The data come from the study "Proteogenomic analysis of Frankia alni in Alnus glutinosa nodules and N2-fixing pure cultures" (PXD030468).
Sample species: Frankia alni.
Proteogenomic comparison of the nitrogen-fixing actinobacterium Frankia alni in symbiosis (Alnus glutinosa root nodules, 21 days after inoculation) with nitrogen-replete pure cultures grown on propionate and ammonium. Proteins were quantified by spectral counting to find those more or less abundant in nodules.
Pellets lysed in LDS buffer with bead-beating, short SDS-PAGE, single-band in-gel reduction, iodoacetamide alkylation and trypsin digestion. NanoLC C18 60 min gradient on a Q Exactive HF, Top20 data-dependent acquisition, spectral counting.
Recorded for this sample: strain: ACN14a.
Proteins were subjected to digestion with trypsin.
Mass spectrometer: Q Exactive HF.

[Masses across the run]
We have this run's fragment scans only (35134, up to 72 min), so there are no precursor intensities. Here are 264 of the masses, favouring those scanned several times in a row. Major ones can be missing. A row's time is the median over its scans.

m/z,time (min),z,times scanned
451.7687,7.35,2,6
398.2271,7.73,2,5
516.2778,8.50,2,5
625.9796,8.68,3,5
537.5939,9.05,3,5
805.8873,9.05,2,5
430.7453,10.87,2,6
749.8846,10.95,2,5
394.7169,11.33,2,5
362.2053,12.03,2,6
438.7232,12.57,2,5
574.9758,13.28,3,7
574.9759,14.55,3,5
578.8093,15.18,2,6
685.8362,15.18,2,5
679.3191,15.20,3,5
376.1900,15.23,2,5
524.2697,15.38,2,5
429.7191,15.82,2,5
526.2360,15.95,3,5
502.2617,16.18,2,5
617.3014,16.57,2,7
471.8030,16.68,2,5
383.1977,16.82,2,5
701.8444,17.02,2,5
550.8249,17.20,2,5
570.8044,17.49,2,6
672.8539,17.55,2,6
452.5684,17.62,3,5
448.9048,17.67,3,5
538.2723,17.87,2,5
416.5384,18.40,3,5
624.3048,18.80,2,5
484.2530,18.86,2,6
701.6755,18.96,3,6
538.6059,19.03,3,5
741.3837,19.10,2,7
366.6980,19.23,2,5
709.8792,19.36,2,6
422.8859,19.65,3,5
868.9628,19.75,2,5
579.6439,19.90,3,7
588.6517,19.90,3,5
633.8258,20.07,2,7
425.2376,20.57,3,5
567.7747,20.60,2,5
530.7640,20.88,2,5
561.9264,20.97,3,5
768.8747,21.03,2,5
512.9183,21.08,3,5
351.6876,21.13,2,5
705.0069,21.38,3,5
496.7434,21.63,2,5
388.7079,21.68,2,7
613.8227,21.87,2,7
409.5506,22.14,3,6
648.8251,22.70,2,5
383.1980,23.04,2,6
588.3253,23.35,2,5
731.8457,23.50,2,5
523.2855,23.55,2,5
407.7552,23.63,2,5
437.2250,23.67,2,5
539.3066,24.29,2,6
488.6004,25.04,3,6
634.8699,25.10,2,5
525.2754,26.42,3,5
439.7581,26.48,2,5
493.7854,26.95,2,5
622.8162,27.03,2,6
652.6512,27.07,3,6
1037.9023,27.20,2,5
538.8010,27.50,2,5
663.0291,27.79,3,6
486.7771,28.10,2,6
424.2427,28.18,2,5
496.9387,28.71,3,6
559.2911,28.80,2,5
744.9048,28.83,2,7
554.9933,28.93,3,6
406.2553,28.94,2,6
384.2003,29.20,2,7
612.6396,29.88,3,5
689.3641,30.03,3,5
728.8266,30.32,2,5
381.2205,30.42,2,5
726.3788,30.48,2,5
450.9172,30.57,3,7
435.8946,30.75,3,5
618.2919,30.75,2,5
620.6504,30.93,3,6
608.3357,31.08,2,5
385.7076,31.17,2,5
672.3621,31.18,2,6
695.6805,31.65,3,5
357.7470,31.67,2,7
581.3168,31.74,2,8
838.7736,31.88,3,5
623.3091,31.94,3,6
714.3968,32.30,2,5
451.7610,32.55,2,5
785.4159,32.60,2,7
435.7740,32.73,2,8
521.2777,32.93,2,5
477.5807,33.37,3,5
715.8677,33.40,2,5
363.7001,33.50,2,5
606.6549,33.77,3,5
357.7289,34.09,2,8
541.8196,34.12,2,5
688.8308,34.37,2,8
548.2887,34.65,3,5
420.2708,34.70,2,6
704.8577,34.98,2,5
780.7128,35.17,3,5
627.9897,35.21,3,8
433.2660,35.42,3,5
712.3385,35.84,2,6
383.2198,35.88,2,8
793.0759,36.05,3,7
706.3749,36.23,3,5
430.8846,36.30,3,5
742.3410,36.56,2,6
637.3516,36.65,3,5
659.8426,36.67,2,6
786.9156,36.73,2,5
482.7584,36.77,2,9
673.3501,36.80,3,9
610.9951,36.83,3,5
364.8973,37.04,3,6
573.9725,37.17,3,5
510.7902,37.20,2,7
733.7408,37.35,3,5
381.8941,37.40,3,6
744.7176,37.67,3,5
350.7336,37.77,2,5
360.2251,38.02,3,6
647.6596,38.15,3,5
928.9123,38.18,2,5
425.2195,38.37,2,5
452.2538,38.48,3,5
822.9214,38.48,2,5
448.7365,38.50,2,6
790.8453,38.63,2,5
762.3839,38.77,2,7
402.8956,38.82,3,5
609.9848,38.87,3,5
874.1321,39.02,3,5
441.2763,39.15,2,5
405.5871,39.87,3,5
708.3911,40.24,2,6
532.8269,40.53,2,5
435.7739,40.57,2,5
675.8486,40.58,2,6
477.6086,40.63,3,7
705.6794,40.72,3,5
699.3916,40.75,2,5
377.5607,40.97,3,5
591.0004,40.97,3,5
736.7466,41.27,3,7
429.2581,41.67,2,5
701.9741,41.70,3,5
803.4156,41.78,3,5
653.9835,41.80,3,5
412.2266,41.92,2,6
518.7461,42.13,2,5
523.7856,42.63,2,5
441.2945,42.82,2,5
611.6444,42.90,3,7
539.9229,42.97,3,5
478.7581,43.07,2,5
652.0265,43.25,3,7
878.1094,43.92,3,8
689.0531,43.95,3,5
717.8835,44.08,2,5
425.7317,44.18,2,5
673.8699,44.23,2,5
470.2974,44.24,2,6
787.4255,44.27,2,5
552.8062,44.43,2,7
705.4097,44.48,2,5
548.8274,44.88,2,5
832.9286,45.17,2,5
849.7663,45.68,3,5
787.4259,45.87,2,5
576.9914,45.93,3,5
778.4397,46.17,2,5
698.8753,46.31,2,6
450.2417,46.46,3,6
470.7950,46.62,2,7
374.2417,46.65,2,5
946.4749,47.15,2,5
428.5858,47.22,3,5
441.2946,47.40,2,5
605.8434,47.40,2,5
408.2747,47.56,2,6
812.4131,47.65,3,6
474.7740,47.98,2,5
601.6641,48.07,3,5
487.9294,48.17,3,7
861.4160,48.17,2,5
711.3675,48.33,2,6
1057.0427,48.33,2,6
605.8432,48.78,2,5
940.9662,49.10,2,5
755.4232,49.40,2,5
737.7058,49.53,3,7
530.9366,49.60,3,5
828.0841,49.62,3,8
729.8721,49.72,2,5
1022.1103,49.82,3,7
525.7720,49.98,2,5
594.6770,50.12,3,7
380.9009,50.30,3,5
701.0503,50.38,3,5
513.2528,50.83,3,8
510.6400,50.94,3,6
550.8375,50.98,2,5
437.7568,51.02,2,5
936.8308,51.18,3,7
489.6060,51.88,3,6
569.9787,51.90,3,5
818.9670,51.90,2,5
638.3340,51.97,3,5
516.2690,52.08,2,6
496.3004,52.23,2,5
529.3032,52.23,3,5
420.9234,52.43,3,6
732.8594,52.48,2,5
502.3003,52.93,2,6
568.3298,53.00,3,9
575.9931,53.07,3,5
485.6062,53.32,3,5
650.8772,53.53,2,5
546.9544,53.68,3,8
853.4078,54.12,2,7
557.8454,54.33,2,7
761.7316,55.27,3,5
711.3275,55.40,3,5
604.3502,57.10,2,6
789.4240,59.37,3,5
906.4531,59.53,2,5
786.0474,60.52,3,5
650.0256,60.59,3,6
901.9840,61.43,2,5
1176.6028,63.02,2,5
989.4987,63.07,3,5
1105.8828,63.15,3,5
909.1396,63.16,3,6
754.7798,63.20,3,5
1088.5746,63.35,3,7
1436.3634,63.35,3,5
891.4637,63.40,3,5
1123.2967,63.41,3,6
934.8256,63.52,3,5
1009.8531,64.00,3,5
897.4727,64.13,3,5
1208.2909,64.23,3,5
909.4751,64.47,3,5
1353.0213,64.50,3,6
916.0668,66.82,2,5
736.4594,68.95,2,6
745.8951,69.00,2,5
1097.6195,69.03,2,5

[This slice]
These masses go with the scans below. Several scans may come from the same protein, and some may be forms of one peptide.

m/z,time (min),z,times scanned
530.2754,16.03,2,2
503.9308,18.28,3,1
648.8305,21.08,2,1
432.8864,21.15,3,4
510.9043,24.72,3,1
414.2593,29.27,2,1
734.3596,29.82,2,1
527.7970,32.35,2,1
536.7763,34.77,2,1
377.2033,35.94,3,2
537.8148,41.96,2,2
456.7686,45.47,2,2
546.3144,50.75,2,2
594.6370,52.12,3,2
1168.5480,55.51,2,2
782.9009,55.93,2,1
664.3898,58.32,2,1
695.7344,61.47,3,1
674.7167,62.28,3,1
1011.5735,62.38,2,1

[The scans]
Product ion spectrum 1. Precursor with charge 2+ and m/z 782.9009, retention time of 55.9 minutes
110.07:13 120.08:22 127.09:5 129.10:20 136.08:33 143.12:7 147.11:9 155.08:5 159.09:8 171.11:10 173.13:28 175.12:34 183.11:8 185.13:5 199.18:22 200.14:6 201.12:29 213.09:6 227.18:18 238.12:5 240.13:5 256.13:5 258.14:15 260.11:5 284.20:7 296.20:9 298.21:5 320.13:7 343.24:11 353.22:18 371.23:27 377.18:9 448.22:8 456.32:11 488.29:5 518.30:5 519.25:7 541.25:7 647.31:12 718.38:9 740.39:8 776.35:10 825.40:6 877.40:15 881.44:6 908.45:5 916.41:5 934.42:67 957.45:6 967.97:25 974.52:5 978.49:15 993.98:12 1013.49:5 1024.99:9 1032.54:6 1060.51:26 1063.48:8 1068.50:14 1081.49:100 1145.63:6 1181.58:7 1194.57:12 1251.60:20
What each peak is: y1 +R = 175.12, y3 +SD = 377.18, y4 +A = 448.22, y5 +A = 519.25, y6 +Q = 647.31, y7 +E = 776.35, y8 +T = 877.40, y9 +G = 934.42, y10 +F = 1081.49, y10^2 = 541.25, y11 +I = 1194.57, y12 +G = 1251.60, b2 +LS = 201.12, b4 +LG = 371.23, y9-H2O = 916.41, y10-H2O = 1063.48, b2-H2O = 183.11, b3-H2O = 296.20, b4-H2O = 353.22, a2 = 173.13, a4 = 343.24, internal LG-CO = 143.12, internal LG = 171.11, internal SLG-H2O = 240.13, internal SLG = 258.14, internal LGI = 284.20, immonium F = 120.08
Putative IDs:
#1 LSLGIFGTEQAASDR [99%]
Protein: Phytoene synthase (FRAAL1429, Q0RQT6)
Another precursor seems to contribute: GPTELGWDLDTYAK, charge 2, m/z 783.38; its peaks: y1 = 147.11, b2 = 155.08, b3 = 256.13, y7 = 825.40, y9 = 1068.50, y10 = 1181.58

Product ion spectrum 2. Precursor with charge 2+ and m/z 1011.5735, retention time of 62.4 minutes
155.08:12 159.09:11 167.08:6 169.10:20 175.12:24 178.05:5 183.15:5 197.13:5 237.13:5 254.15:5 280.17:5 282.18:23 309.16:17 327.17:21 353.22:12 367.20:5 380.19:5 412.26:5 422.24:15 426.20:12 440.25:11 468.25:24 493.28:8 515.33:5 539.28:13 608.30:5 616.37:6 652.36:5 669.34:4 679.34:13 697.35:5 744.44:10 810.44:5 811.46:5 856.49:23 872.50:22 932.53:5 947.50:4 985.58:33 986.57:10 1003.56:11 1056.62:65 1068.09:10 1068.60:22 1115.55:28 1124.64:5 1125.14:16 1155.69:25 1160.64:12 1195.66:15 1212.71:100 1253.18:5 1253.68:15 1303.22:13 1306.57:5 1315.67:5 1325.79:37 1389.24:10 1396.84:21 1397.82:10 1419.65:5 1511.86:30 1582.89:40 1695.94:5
What each peak is: y1 +R = 175.12, y4 +NIL = 515.33, y5 +T = 616.37, y6 +Q = 744.44, y7 +Q = 872.50, y8 +L = 985.58, y9 +A = 1056.62, y10 +V = 1155.69, y11 +G = 1212.71, y12 +L = 1325.79, y13 +A = 1396.84, y14 +D = 1511.86, y15 +A = 1582.89, y18^2 +PAI = 932.53, b4 = 327.17, b5 +I = 440.25, b8 +ADA = 697.35, b9 +L = 810.44, b4-H2O = 309.16, b5-H2O = 422.24, b6-H2O = 493.28, b7-H2O = 608.30, b8-H2O = 679.34, a5 = 412.26, internal AP = 169.10, internal PAI = 282.18, internal APAI = 353.22, internal PAIAD = 468.25, internal PAIADA = 539.28
Putative IDs:
#1 SAPAIADALGVALQQTNILR [99%]
Protein: Phytoene synthase (FRAAL1429, Q0RQT6)

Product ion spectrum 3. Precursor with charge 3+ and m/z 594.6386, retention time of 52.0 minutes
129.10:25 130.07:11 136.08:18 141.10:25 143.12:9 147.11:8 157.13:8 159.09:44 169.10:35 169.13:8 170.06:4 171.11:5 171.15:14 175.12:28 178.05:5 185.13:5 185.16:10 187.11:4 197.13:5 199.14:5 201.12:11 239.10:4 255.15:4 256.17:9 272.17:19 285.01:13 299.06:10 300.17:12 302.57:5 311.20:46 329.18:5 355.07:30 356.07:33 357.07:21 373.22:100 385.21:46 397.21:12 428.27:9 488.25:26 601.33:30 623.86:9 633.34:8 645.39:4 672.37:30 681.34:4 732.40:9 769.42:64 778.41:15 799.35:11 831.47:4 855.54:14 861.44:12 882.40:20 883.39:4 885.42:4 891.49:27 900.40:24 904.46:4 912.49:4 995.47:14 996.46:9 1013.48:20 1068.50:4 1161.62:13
What each peak is: y1 +R = 175.12, y3 +PT = 373.22, y4 +D = 488.25, y5 +I = 601.33, y6 +A = 672.37, y7 +P = 769.42, y7^2 = 385.21, b7 = 799.35, b8 +T = 900.40, b9 +L = 1013.48, b9-H2O = 995.47, internal PA-CO = 141.10, internal AI-CO = 157.13, internal PA = 169.10, internal AI = 185.13, internal PAID = 397.21, immonium W = 159.09
Putative IDs:
#1 AGWAFHETLPAIDPTR [99%]
Protein: Pyruvate-flavodoxin oxidoreductase (FRAAL3253, Q0RKQ8)

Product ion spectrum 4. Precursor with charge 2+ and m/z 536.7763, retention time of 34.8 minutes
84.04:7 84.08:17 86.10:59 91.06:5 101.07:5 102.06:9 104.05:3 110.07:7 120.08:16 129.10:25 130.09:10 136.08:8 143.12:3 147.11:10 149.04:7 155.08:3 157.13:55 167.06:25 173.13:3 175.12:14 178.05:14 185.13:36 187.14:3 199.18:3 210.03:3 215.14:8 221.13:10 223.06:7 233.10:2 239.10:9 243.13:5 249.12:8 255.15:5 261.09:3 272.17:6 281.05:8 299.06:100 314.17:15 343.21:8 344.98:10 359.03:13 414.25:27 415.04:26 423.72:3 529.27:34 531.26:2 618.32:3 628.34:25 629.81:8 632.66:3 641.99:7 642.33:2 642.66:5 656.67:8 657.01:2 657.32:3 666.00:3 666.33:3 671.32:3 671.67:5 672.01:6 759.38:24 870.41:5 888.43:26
What each peak is: y1 +R = 175.12, y2 +P = 272.17, y3 +A = 343.21, y4 +A = 414.25, y5 +D = 529.27, y6 +V = 628.34, y7 +M = 759.38, y8 +E = 888.43, b2 +AL = 185.13, b3 +E = 314.17, y2-NH3 = 255.15, y8-H2O = 870.41, a2 = 157.13, internal LE-CO = 215.14, internal EM-CO = 233.10, internal LE = 243.13, internal EM = 261.09, immonium E-H2O = 84.04, immonium L/I = 86.10, immonium E = 102.06, immonium M = 104.05
Putative IDs:
#1 ALEMVDAAPR [99%]
Protein: Pyruvate-flavodoxin oxidoreductase (FRAAL3253, Q0RKQ8)

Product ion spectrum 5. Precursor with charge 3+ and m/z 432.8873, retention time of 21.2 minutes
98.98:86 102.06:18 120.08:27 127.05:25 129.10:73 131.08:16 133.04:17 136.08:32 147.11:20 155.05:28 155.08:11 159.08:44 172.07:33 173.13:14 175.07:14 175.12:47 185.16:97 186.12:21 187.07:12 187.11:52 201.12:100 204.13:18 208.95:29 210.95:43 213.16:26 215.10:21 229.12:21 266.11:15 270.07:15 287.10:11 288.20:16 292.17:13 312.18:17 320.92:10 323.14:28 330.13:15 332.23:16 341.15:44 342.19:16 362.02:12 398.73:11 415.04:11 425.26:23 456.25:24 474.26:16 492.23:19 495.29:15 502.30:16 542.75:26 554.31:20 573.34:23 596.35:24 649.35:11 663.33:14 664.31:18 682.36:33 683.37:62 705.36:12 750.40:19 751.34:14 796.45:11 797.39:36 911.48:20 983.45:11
What each peak is: y1 +R = 175.12, y2 +H = 312.18, y3 +L = 425.26, y4 +E = 554.31, y6 +GA = 682.36, y7 +D = 797.39, y9 +GE = 983.45, y9^2 = 492.23, y10^2 +T = 542.75, b2 +LV = 213.16, a2 = 185.16, immonium E = 102.06
Putative IDs:
#1 LVTGEDGAELHR [90%]
Protein: MoaD-like protein (Molybdopterin (MPT) synthase, small subunit chlorate resistance) (FRAAL1499, Q0RQL9)

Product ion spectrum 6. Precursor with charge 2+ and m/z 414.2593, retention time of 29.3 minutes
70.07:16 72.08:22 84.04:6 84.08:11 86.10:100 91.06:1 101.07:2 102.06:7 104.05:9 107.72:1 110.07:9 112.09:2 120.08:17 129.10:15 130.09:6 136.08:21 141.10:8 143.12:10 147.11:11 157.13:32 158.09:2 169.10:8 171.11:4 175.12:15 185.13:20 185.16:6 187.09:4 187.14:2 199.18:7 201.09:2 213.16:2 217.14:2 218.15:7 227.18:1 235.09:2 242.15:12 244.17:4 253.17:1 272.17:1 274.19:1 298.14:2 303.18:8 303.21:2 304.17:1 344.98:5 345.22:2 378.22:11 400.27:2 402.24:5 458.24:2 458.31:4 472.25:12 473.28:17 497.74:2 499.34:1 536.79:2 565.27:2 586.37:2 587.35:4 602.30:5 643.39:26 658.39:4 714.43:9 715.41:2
What each peak is: y1 +R = 175.12, y2 +V = 274.19, y3 +Q = 402.24, y4 +A = 473.28, y5 +L = 586.37, y6 +G = 643.39, y7 +A = 714.43, b2 +LA = 185.13, b3 +G = 242.15, y1-NH3 = 158.09, a2 = 157.13, internal GL-CO = 143.12, internal GL = 171.11, immonium V = 72.08, immonium Q-NH3 = 84.04, immonium L/I = 86.10, immonium Q = 101.07, immonium R-NH3 = 112.09
Putative IDs:
#1 LAGLAQVR [98%]
Protein: Phytoene synthase (FRAAL1429, Q0RQT6)

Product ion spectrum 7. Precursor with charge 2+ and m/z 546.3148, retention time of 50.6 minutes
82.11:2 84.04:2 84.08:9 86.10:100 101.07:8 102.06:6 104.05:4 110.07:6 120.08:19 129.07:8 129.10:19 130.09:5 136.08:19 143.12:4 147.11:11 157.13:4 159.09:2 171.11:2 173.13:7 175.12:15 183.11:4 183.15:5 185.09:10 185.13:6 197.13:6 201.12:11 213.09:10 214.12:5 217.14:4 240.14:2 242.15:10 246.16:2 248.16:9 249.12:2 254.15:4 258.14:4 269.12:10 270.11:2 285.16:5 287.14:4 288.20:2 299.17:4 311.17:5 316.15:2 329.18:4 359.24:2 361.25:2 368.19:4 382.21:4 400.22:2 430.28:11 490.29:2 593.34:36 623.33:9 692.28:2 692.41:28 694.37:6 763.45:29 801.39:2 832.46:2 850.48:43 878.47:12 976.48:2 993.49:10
What each peak is: y1 +R = 175.12, y2 +A = 246.16, y3 +L = 359.24, y4 +A = 430.28, y5 +Y = 593.34, y6 +V = 692.41, y7 +A = 763.45, y8 +S = 850.48, b2 +GA = 129.07, b3 +L = 242.15, b4 +S = 329.18, b5 +A = 400.22, y8-H2O = 832.46, b4-H2O = 311.17, b5-H2O = 382.21, a2 = 101.07, internal AV-CO = 143.12, internal AL-CO = 157.13, internal AV = 171.11, internal LS-CO = 173.13, internal LS-H2O = 183.11, internal AL = 185.13, internal LS = 201.12, internal SAV-H2O = 240.14, internal SAV = 258.14, immonium L/I = 86.10, immonium Y = 136.08
Putative IDs:
#1 GALSAVYALAR [99%]
Protein: Phytoene synthase (FRAAL1429, Q0RQT6)

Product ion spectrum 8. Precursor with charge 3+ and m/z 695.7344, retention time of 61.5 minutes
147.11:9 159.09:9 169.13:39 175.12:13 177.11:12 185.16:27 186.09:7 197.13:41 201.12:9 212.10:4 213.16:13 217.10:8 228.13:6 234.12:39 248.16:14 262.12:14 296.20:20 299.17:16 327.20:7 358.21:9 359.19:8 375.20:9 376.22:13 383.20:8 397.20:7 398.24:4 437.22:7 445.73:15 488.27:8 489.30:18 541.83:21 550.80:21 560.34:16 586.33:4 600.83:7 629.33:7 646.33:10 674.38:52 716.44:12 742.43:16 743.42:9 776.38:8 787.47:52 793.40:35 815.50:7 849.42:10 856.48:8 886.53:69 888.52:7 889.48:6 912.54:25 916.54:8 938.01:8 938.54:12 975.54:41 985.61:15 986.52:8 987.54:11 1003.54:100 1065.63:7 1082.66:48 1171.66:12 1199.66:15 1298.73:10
What each peak is: no assignments
Putative IDs: unidentified

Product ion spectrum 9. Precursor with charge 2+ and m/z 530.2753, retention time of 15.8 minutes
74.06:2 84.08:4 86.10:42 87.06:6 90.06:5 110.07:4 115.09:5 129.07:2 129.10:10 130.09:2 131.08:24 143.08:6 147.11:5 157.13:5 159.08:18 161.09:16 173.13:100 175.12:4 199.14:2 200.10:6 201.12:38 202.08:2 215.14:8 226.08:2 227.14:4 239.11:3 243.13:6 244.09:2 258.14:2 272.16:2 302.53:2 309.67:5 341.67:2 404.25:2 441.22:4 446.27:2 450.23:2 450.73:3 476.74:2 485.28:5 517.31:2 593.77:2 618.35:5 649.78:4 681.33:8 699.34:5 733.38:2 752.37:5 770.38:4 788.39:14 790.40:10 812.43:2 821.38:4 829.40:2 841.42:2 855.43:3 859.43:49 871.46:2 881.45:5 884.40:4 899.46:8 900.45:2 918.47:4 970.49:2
What each peak is: y1 +A = 90.06, y2 +A = 161.09, y8 = 788.39, y9 +A = 859.43, b2 +SL = 201.12, b3 +A = 272.16, b5 +GR = 485.28, b8 +PET = 812.43, b9 +S = 899.46, b9^2 = 450.23, b10 +A = 970.49, y2-H2O = 143.08, y8-H2O = 770.38, y9-H2O = 841.42, b9-H2O = 881.45, b9-H2O^2 = 441.22, b10-H2O^2 = 476.74, a2 = 173.13, a9 = 871.46, internal AG = 129.07, internal SA-CO = 131.08, internal SA = 159.08, immonium T = 74.06, immonium L/I = 86.10
Putative IDs:
#1 SLAGRPETSAA [99%]
Protein: Phytoene synthase (FRAAL1429, Q0RQT6)

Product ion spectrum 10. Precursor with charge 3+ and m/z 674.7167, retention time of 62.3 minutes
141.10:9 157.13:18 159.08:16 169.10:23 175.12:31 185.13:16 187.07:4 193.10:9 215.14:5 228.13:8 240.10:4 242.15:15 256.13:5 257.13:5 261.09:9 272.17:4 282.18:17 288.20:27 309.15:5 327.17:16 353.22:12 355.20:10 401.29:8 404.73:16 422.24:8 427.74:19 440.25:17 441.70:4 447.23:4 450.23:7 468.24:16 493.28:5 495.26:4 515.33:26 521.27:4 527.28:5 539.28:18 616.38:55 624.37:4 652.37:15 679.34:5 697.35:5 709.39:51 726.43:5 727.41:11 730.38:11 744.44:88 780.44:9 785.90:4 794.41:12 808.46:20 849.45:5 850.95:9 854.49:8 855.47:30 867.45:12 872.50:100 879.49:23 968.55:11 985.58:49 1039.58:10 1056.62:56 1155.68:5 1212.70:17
Same neutral mass as scan 2, at another charge and at about the same time. Shared peaks include scan 2's y4, y5, y6, y7, y8, y9, y10 and y11.
What each peak is: y1 +R = 175.12, y2 +L = 288.20, y3 +I = 401.29, y4 +N = 515.33, y5 +T = 616.38, y6 +Q = 744.44, y7 +Q = 872.50, y8 +L = 985.58, y9 +A = 1056.62, y10 +V = 1155.68, y11 +G = 1212.70, b2 +SA = 159.08, b3 +P = 256.13, b4 +A = 327.17, b5 +I = 440.25, b8 +ADA = 697.35, b10 +LG = 867.45, y6-H2O = 726.43, y6-NH3 = 727.41, y7-H2O = 854.49, y7-NH3 = 855.47, y7-H2O^2 = 427.74, y8-NH3 = 968.55, y9-NH3 = 1039.58, b4-H2O = 309.15, b5-H2O = 422.24, b6-H2O = 493.28, b8-H2O = 679.34, b10-H2O = 849.45, a3 = 228.13, internal AP-CO = 141.10, internal AI-CO = 157.13, internal AP = 169.10, internal AI = 185.13, internal AD = 187.07, internal LQ = 242.15, internal QQ = 257.13, internal PAI = 282.18, internal APAI = 353.22, internal PAIAD = 468.24, internal PAIADA = 539.28
Putative IDs:
#1 SAPAIADALGVALQQTNILR [99%]
Protein: Phytoene synthase (FRAAL1429, Q0RQT6)

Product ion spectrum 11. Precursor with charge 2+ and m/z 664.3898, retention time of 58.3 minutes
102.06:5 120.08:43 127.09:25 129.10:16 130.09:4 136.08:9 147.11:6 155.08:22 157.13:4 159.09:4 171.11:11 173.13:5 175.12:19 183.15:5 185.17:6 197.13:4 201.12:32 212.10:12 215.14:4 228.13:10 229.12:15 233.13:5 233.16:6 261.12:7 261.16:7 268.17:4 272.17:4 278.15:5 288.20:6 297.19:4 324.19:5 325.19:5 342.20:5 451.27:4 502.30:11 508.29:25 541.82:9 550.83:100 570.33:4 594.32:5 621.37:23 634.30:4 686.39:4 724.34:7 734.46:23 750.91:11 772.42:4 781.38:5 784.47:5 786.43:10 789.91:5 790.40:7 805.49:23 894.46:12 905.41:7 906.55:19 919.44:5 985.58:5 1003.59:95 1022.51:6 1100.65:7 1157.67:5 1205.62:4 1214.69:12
What each peak is: y1 +R = 175.12, y2 +L = 288.20, y3 +Y = 451.27, y4 +G = 508.29, y5 +L = 621.37, y6 +L = 734.46, y7 +A = 805.49, y9 +PT = 1003.59, y9^2 = 502.30, y10 +P = 1100.65, y10^2 = 550.83, y11 +G = 1157.67, y12 +G = 1214.69, b2 +LG = 171.11, b3 +G = 228.13, b4 +P = 325.19, b7 +PTA = 594.32, y9-H2O = 985.58, y10-H2O^2 = 541.82, y11-H2O^2 = 570.33, a4 = 297.19, internal GP-CO = 127.09, internal GP = 155.08, internal GGP = 212.10, immonium Y = 136.08
Putative IDs:
#1 LGGPPTALLGYLR [99%]
Protein: Phytoene synthase (FRAAL1429, Q0RQT6)

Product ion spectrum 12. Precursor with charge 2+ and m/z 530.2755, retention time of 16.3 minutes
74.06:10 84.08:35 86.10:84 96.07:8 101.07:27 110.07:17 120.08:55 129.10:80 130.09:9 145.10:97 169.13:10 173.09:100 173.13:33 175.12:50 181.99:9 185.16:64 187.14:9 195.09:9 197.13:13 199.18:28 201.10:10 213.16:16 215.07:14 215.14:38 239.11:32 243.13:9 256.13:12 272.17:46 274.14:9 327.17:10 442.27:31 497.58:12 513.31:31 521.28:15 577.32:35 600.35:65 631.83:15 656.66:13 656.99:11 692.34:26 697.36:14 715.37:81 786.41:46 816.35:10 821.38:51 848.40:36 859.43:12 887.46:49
What each peak is: y1 +R = 175.12, y2 +P = 272.17, y4 +AV = 442.27, y5 +A = 513.31, y6 +S = 600.35, y7 +D = 715.37, y8 +A = 786.41, y9 +T = 887.46, b2 +TA = 173.09, b3 +T = 274.14, y7-H2O = 697.36, b3-H2O = 256.13, b4-H2O = 327.17, a1 = 74.06, a2 = 145.10, internal VP-CO = 169.13, internal VP = 197.13
Putative IDs:
#1 TATADSAAVPR [99%]
Protein: Dioxygenase ferredoxin subunit (FRAAL4561, Q0RH31)

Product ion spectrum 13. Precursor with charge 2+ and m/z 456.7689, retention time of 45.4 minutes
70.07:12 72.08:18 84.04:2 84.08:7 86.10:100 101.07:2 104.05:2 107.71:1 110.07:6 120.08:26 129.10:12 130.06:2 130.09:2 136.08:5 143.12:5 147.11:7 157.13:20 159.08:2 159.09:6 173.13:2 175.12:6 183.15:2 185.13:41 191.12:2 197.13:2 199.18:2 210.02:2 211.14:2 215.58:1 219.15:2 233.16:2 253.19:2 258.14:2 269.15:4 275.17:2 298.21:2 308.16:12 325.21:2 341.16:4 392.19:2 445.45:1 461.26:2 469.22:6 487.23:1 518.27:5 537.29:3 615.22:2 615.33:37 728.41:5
What each peak is: y1 +K = 147.11, y2 +Q = 275.17, y3 +W = 461.26, y4 +G = 518.27, y5 +P = 615.33, y5^2 = 308.16, y6 +L = 728.41, b2 +LA = 185.13, b3 +L = 298.21, y1-H2O = 129.10, y1-NH3 = 130.09, y2-NH3 = 258.14, a2 = 157.13, internal LP-CO = 183.15, internal LP = 211.14, internal PGW = 341.16, internal PGWQ = 469.22, immonium P = 70.07, immonium Q-NH3 = 84.04, immonium K-NH3 = 84.08, immonium L/I = 86.10, immonium Q = 101.07, immonium W = 159.09
Putative IDs:
#1 LALPGWQK [99%]
Protein: Phytoene synthase (FRAAL1429, Q0RQT6)

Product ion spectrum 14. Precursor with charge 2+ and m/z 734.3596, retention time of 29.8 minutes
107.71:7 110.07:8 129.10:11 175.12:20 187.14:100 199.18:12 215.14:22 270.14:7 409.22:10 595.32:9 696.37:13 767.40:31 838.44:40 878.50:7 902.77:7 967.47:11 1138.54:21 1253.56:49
What each peak is: y1 +R = 175.12, y3 +AY = 409.22, y5 +SV = 595.32, y6 +T = 696.37, y7 +A = 767.40, y8 +A = 838.44, y9 +E = 967.47, y11 +GN = 1138.54, y12 +D = 1253.56, b2 +TI = 215.14, a2 = 187.14
Putative IDs:
#1 TIDGNEAATSVAYR [99%]
Protein: Pyruvate-flavodoxin oxidoreductase (FRAAL3253, Q0RKQ8)

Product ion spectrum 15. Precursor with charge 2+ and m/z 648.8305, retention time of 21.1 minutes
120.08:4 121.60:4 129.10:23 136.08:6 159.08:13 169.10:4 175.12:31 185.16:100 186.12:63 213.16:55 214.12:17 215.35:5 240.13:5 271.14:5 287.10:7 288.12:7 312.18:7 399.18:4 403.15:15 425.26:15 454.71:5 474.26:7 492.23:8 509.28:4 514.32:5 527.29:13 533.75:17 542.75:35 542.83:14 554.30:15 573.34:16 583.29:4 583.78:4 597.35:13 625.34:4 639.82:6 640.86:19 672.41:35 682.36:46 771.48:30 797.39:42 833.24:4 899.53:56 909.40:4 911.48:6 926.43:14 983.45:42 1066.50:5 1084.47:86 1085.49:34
Same neutral mass as scan 5, in a different charge state and at about the same time. The peaks in common include scan 5's y2, y3, y4, y6, y7, y9, y9^2 and y10^2.
What each peak is: y1 +R = 175.12, y2 +H = 312.18, y3 +L = 425.26, y4 +E = 554.30, y5 +A = 625.34, y6 +G = 682.36, y7 +D = 797.39, y8 +E = 926.43, y9 +G = 983.45, y9^2 = 492.23, y10^2 +T = 542.75, b2 +LV = 213.16, y8-NH3 = 909.40, y8-H2O^2 = 454.71, y10-H2O = 1066.50, y10-H2O^2 = 533.75, y11-H2O^2 = 583.29, y11-NH3^2 = 583.78, a2 = 185.16, precursor-H2O^2 = 639.82, internal TG = 159.08, internal TGE = 288.12, internal TGED = 403.15
Putative IDs:
#1 LVTGEDGAELHR [99%]
Protein: MoaD-like protein (Molybdopterin (MPT) synthase, small subunit chlorate resistance) (FRAAL1499, Q0RQL9)

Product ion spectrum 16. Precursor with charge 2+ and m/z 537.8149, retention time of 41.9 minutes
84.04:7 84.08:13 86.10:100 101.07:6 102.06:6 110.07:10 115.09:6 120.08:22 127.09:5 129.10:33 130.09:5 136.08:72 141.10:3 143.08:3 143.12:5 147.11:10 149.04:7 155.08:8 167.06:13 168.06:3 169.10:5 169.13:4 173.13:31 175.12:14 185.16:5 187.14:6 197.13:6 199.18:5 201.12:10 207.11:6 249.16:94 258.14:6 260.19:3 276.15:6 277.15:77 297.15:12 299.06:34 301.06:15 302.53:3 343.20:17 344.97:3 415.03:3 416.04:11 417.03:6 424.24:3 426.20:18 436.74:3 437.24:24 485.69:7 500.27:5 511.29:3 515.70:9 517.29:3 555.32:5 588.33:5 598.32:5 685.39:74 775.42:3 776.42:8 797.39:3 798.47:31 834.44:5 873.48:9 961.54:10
What each peak is: y1 +K = 147.11, y2 +L = 260.19, y4 +QE = 517.29, y5 +A = 588.33, y6 +P = 685.39, y6^2 = 343.20, y7 +L = 798.47, y8 +Y = 961.54, b2 +IY = 277.15, y1-H2O = 129.10, y1-NH3 = 130.09, y4-NH3 = 500.27, a2 = 249.16, internal PA-CO = 141.10, internal PA = 169.10, internal PAQ = 297.15, internal PAQE = 426.20, immonium E-H2O = 84.04, immonium K-NH3 = 84.08, immonium L/I = 86.10, immonium Q = 101.07, immonium E = 102.06, immonium Y = 136.08
Putative IDs:
#1 IYLPAQELK [99%]
Protein: Phytoene synthase (FRAAL1429, Q0RQT6)

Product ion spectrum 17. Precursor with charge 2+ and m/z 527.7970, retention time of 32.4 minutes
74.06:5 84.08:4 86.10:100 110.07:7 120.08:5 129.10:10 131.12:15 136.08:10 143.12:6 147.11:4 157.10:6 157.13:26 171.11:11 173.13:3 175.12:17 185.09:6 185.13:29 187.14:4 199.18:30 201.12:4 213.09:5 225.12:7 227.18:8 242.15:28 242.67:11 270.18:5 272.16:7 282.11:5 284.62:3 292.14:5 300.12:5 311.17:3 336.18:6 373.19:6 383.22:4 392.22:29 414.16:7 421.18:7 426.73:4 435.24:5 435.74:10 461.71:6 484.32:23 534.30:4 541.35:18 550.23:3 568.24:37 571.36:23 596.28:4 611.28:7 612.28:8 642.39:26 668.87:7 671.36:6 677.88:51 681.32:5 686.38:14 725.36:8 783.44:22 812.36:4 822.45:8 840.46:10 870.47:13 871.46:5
What each peak is: y1 +R = 175.12, y4 +PVI = 484.32, y5 +S = 571.36, y6 +D = 686.38, y7 +P = 783.44, y7^2 = 392.22, y8 +S = 870.47, y8^2 = 435.74, b2 +AL = 185.13, b3 +S = 272.16, y7-H2O^2 = 383.22, y8-H2O^2 = 426.73, a2 = 157.13, internal SP-CO = 157.10, internal LS-CO = 173.13, internal SP = 185.09, internal LS = 201.12, internal PD = 213.09, internal SPD-H2O = 282.11, internal SPD = 300.12, immonium L/I = 86.10
Putative IDs:
#1 ALSPDSPVIR [90%]
Protein: Pyruvate-flavodoxin oxidoreductase (FRAAL3253, Q0RKQ8)

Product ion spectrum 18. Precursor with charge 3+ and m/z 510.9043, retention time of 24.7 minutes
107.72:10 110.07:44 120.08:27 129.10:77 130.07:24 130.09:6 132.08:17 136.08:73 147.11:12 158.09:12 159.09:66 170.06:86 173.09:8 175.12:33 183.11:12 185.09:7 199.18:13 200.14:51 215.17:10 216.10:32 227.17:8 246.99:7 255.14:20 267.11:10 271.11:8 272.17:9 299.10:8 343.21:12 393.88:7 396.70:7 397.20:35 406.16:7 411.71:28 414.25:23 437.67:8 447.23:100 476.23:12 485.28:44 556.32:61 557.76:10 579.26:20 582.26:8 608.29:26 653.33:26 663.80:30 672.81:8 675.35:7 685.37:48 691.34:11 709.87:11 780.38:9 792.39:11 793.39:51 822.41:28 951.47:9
What each peak is: y1 +R = 175.12, y2 +P = 272.17, y3 +A = 343.21, y4 +A = 414.25, y5 +A = 485.28, y6 +A = 556.32, y7 +E = 685.37, y8 +H = 822.41, y8^2 = 411.71, y9 +E = 951.47, y9^2 = 476.23, y10^2 +Y = 557.76, y11^2 +T = 608.29, y12^2 +E = 672.81, y1-NH3 = 158.09, y2-NH3 = 255.14, y12-H2O^2 = 663.80, internal EH = 267.11, immonium H = 110.07, immonium Y = 136.08, immonium W = 159.09
Putative IDs:
#1 WETYEHEAAAAPR [99%]
Protein: Pyruvate-flavodoxin oxidoreductase (FRAAL3253, Q0RKQ8)

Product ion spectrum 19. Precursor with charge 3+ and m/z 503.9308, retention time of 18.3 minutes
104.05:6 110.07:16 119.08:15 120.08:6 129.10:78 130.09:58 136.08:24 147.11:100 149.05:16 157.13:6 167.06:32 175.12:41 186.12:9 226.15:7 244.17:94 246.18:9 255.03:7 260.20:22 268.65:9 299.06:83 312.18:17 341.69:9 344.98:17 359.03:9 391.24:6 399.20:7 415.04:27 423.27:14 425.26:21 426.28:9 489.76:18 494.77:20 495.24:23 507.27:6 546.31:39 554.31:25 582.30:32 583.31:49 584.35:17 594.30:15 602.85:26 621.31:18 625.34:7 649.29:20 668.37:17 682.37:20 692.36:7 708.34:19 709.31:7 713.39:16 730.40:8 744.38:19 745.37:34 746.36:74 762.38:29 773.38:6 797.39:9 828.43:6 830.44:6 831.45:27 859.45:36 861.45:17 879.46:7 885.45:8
Compared with scan 15, this peptide measures about 213.12 Da heavier. Recurring here: that scan's y1, y2, y3, y4, y5, y6 and y7. Moved by the same mass: that scan's b2 to 426.28 (b4 here).
What each peak is: y1 +R = 175.12, y2 +H = 312.18, y3 +L = 425.26, y4 +E = 554.31, y5 +A = 625.34, y6 +G = 682.37, y6^2 = 341.69, y7 +D = 797.39, y7^2 = 399.20, b4 = 426.28, b6 +TG = 584.35, b7 +E = 713.39, b8 +D = 828.43, b9 +G = 885.45, y4-H2O^2 = 268.65, immonium H = 110.07
Putative IDs:
#1 GRLVTGEDGAELHR [99%]
Protein: MoaD-like protein (Molybdopterin (MPT) synthase, small subunit chlorate resistance) (FRAAL1499, Q0RQL9)

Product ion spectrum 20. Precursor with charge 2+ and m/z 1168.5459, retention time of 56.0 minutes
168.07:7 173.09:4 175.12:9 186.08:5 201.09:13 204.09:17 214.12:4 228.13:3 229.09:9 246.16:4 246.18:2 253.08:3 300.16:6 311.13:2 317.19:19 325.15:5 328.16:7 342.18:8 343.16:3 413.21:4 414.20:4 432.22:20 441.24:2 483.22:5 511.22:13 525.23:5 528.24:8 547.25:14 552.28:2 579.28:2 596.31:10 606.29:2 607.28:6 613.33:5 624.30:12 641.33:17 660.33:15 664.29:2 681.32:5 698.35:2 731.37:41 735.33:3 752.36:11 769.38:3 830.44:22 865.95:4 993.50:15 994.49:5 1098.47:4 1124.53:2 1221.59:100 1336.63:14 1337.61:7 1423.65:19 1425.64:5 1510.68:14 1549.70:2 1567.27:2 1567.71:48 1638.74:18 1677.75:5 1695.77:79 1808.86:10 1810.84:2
What each peak is: y1 +R = 175.12, y2 +A = 246.16, y3 +A = 317.19, y4 +D = 432.22, y5 +D = 547.25, y6 +L = 660.33, y7 +A = 731.37, y8 +V = 830.44, y9 +Y = 993.50, y10 +M = 1124.53, y11 +P = 1221.59, y12 +D = 1336.63, y13 +S = 1423.65, y14 +S = 1510.68, y15 +G = 1567.71, y16 +A = 1638.74, y17 +G = 1695.77, y18 +L = 1808.86, b2 +AE = 201.09, b3 +V = 300.16, b4 +N = 414.20, b5 +N = 528.24, b6 +L = 641.33, b7 +G = 698.35, b8 +A = 769.38, y15-H2O = 1549.70, y17-H2O = 1677.75, b5-NH3 = 511.22, b6-NH3 = 624.30, b7-NH3 = 681.32, b8-NH3 = 752.36, b12-NH3 = 1098.47, a2 = 173.09, a6 = 613.33, internal VN = 214.12, internal NL = 228.13, internal NN = 229.09, internal EVN-H2O = 325.15, internal VNN = 328.16, internal NNL = 342.18, internal EVN = 343.16
Putative IDs:
#1 AEVNNLGAGSSDPMYVALDDAAR [99%]
Protein: Phytoene synthase (FRAAL1429, Q0RQT6)

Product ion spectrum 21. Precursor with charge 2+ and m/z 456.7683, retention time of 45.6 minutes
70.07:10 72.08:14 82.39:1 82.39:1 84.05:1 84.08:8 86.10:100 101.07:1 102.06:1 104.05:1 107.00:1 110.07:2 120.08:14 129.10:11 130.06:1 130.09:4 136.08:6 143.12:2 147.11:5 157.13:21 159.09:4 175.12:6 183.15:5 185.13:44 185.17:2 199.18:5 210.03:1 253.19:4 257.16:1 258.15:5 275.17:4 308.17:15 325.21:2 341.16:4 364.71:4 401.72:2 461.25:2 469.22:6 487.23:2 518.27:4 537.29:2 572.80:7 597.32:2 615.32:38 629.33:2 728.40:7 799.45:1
Same precursor as scan 13 and at about the same time. Recurring here: that scan's b2, y1, y2, y3, y4, y5, y5^2 and y6.
What each peak is: y1 +K = 147.11, y2 +Q = 275.17, y3 +W = 461.25, y4 +G = 518.27, y5 +P = 615.32, y5^2 = 308.17, y6 +L = 728.40, y6^2 = 364.71, y7 +A = 799.45, b2 +LA = 185.13, y1-H2O = 129.10, y1-NH3 = 130.09, y2-H2O = 257.16, y2-NH3 = 258.15, a2 = 157.13, internal PGW = 341.16, internal PGWQ = 469.22, immonium P = 70.07, immonium Q-NH3 = 84.05, immonium K-NH3 = 84.08, immonium L/I = 86.10, immonium Q = 101.07, immonium W = 159.09
Putative IDs:
#1 LALPGWQK [99%]
Protein: Phytoene synthase (FRAAL1429, Q0RQT6)

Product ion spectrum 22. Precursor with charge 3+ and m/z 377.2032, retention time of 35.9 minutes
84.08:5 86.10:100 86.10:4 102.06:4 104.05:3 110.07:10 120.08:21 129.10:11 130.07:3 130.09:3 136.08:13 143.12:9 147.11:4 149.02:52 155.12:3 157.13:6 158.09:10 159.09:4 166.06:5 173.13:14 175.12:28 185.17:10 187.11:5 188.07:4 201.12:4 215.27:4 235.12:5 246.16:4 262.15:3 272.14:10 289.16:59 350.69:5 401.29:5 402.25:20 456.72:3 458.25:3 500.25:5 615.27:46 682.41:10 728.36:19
What each peak is: y1 +R = 175.12, y3 +GG = 289.16, y4 +L = 402.25, y8^2 = 458.25, b4 = 500.25, b5 +D = 615.27, b6 +L = 728.36, y1-NH3 = 158.09, y3-NH3 = 272.14, a2 = 187.11, immonium L/I = 86.10, immonium E = 102.06
Putative IDs:
#1 DVREDLLGGR [99%]
Protein: Phytoene synthase (FRAAL1429, Q0RQT6)

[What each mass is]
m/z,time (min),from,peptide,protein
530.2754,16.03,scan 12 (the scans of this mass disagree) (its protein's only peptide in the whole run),TATADSAAVPR,Dioxygenase ferredoxin subunit (Q0RH31) (rests on one peptide)
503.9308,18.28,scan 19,GRLVTGEDGAELHR,"MoaD-like protein (Molybdopterin (MPT) synthase, small subunit chlorate resistance) (Q0RQL9)"
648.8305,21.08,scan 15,LVTGEDGAELHR,"MoaD-like protein (Molybdopterin (MPT) synthase, small subunit chlorate resistance) (Q0RQL9)"
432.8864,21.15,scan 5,LVTGEDGAELHR,"MoaD-like protein (Molybdopterin (MPT) synthase, small subunit chlorate resistance) (Q0RQL9)"
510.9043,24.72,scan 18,WETYEHEAAAAPR,Pyruvate-flavodoxin oxidoreductase (Q0RKQ8)
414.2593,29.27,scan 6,LAGLAQVR,Phytoene synthase (Q0RQT6)
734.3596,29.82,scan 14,TIDGNEAATSVAYR,Pyruvate-flavodoxin oxidoreductase (Q0RKQ8)
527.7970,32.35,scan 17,ALSPDSPVIR,Pyruvate-flavodoxin oxidoreductase (Q0RKQ8)
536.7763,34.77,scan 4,ALEMVDAAPR,Pyruvate-flavodoxin oxidoreductase (Q0RKQ8)
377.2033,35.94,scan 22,DVREDLLGGR,Phytoene synthase (Q0RQT6)
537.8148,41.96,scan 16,IYLPAQELK,Phytoene synthase (Q0RQT6)
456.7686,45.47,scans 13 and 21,LALPGWQK,Phytoene synthase (Q0RQT6)
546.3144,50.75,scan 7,GALSAVYALAR,Phytoene synthase (Q0RQT6)
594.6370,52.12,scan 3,AGWAFHETLPAIDPTR,Pyruvate-flavodoxin oxidoreductase (Q0RKQ8)
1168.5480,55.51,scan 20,AEVNNLGAGSSDPMYVALDDAAR,Phytoene synthase (Q0RQT6)
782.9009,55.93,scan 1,LSLGIFGTEQAASDR,Phytoene synthase (Q0RQT6)
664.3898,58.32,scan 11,LGGPPTALLGYLR,Phytoene synthase (Q0RQT6)
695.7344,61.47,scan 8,no label,-
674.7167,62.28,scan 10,SAPAIADALGVALQQTNILR,Phytoene synthase (Q0RQT6)
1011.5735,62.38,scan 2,SAPAIADALGVALQQTNILR,Phytoene synthase (Q0RQT6)

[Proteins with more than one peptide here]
- Scans 1, 2, 6, 7, 9, 10, 11, 13, 16, 20, 21 and 22: 10 peptides of Phytoene synthase (FRAAL1429, Q0RQT6). These scans cover residues 41-51, 67-97, 142-195, 209-221, 275-282 and 289-299 of its 299 residues.
- Scans 3, 4, 14, 17 and 18: 5 peptides of Pyruvate-flavodoxin oxidoreductase (FRAAL3253, Q0RKQ8). These scans cover residues 5-18, 205-214, 764-773, 779-794 and 1156-1168 of its 1175 residues.
- Scans 5, 15 and 19: 2 peptides of MoaD-like protein (Molybdopterin (MPT) synthase, small subunit chlorate resistance) (FRAAL1499, Q0RQL9). These scans cover residues 44-57 of its 106 residues.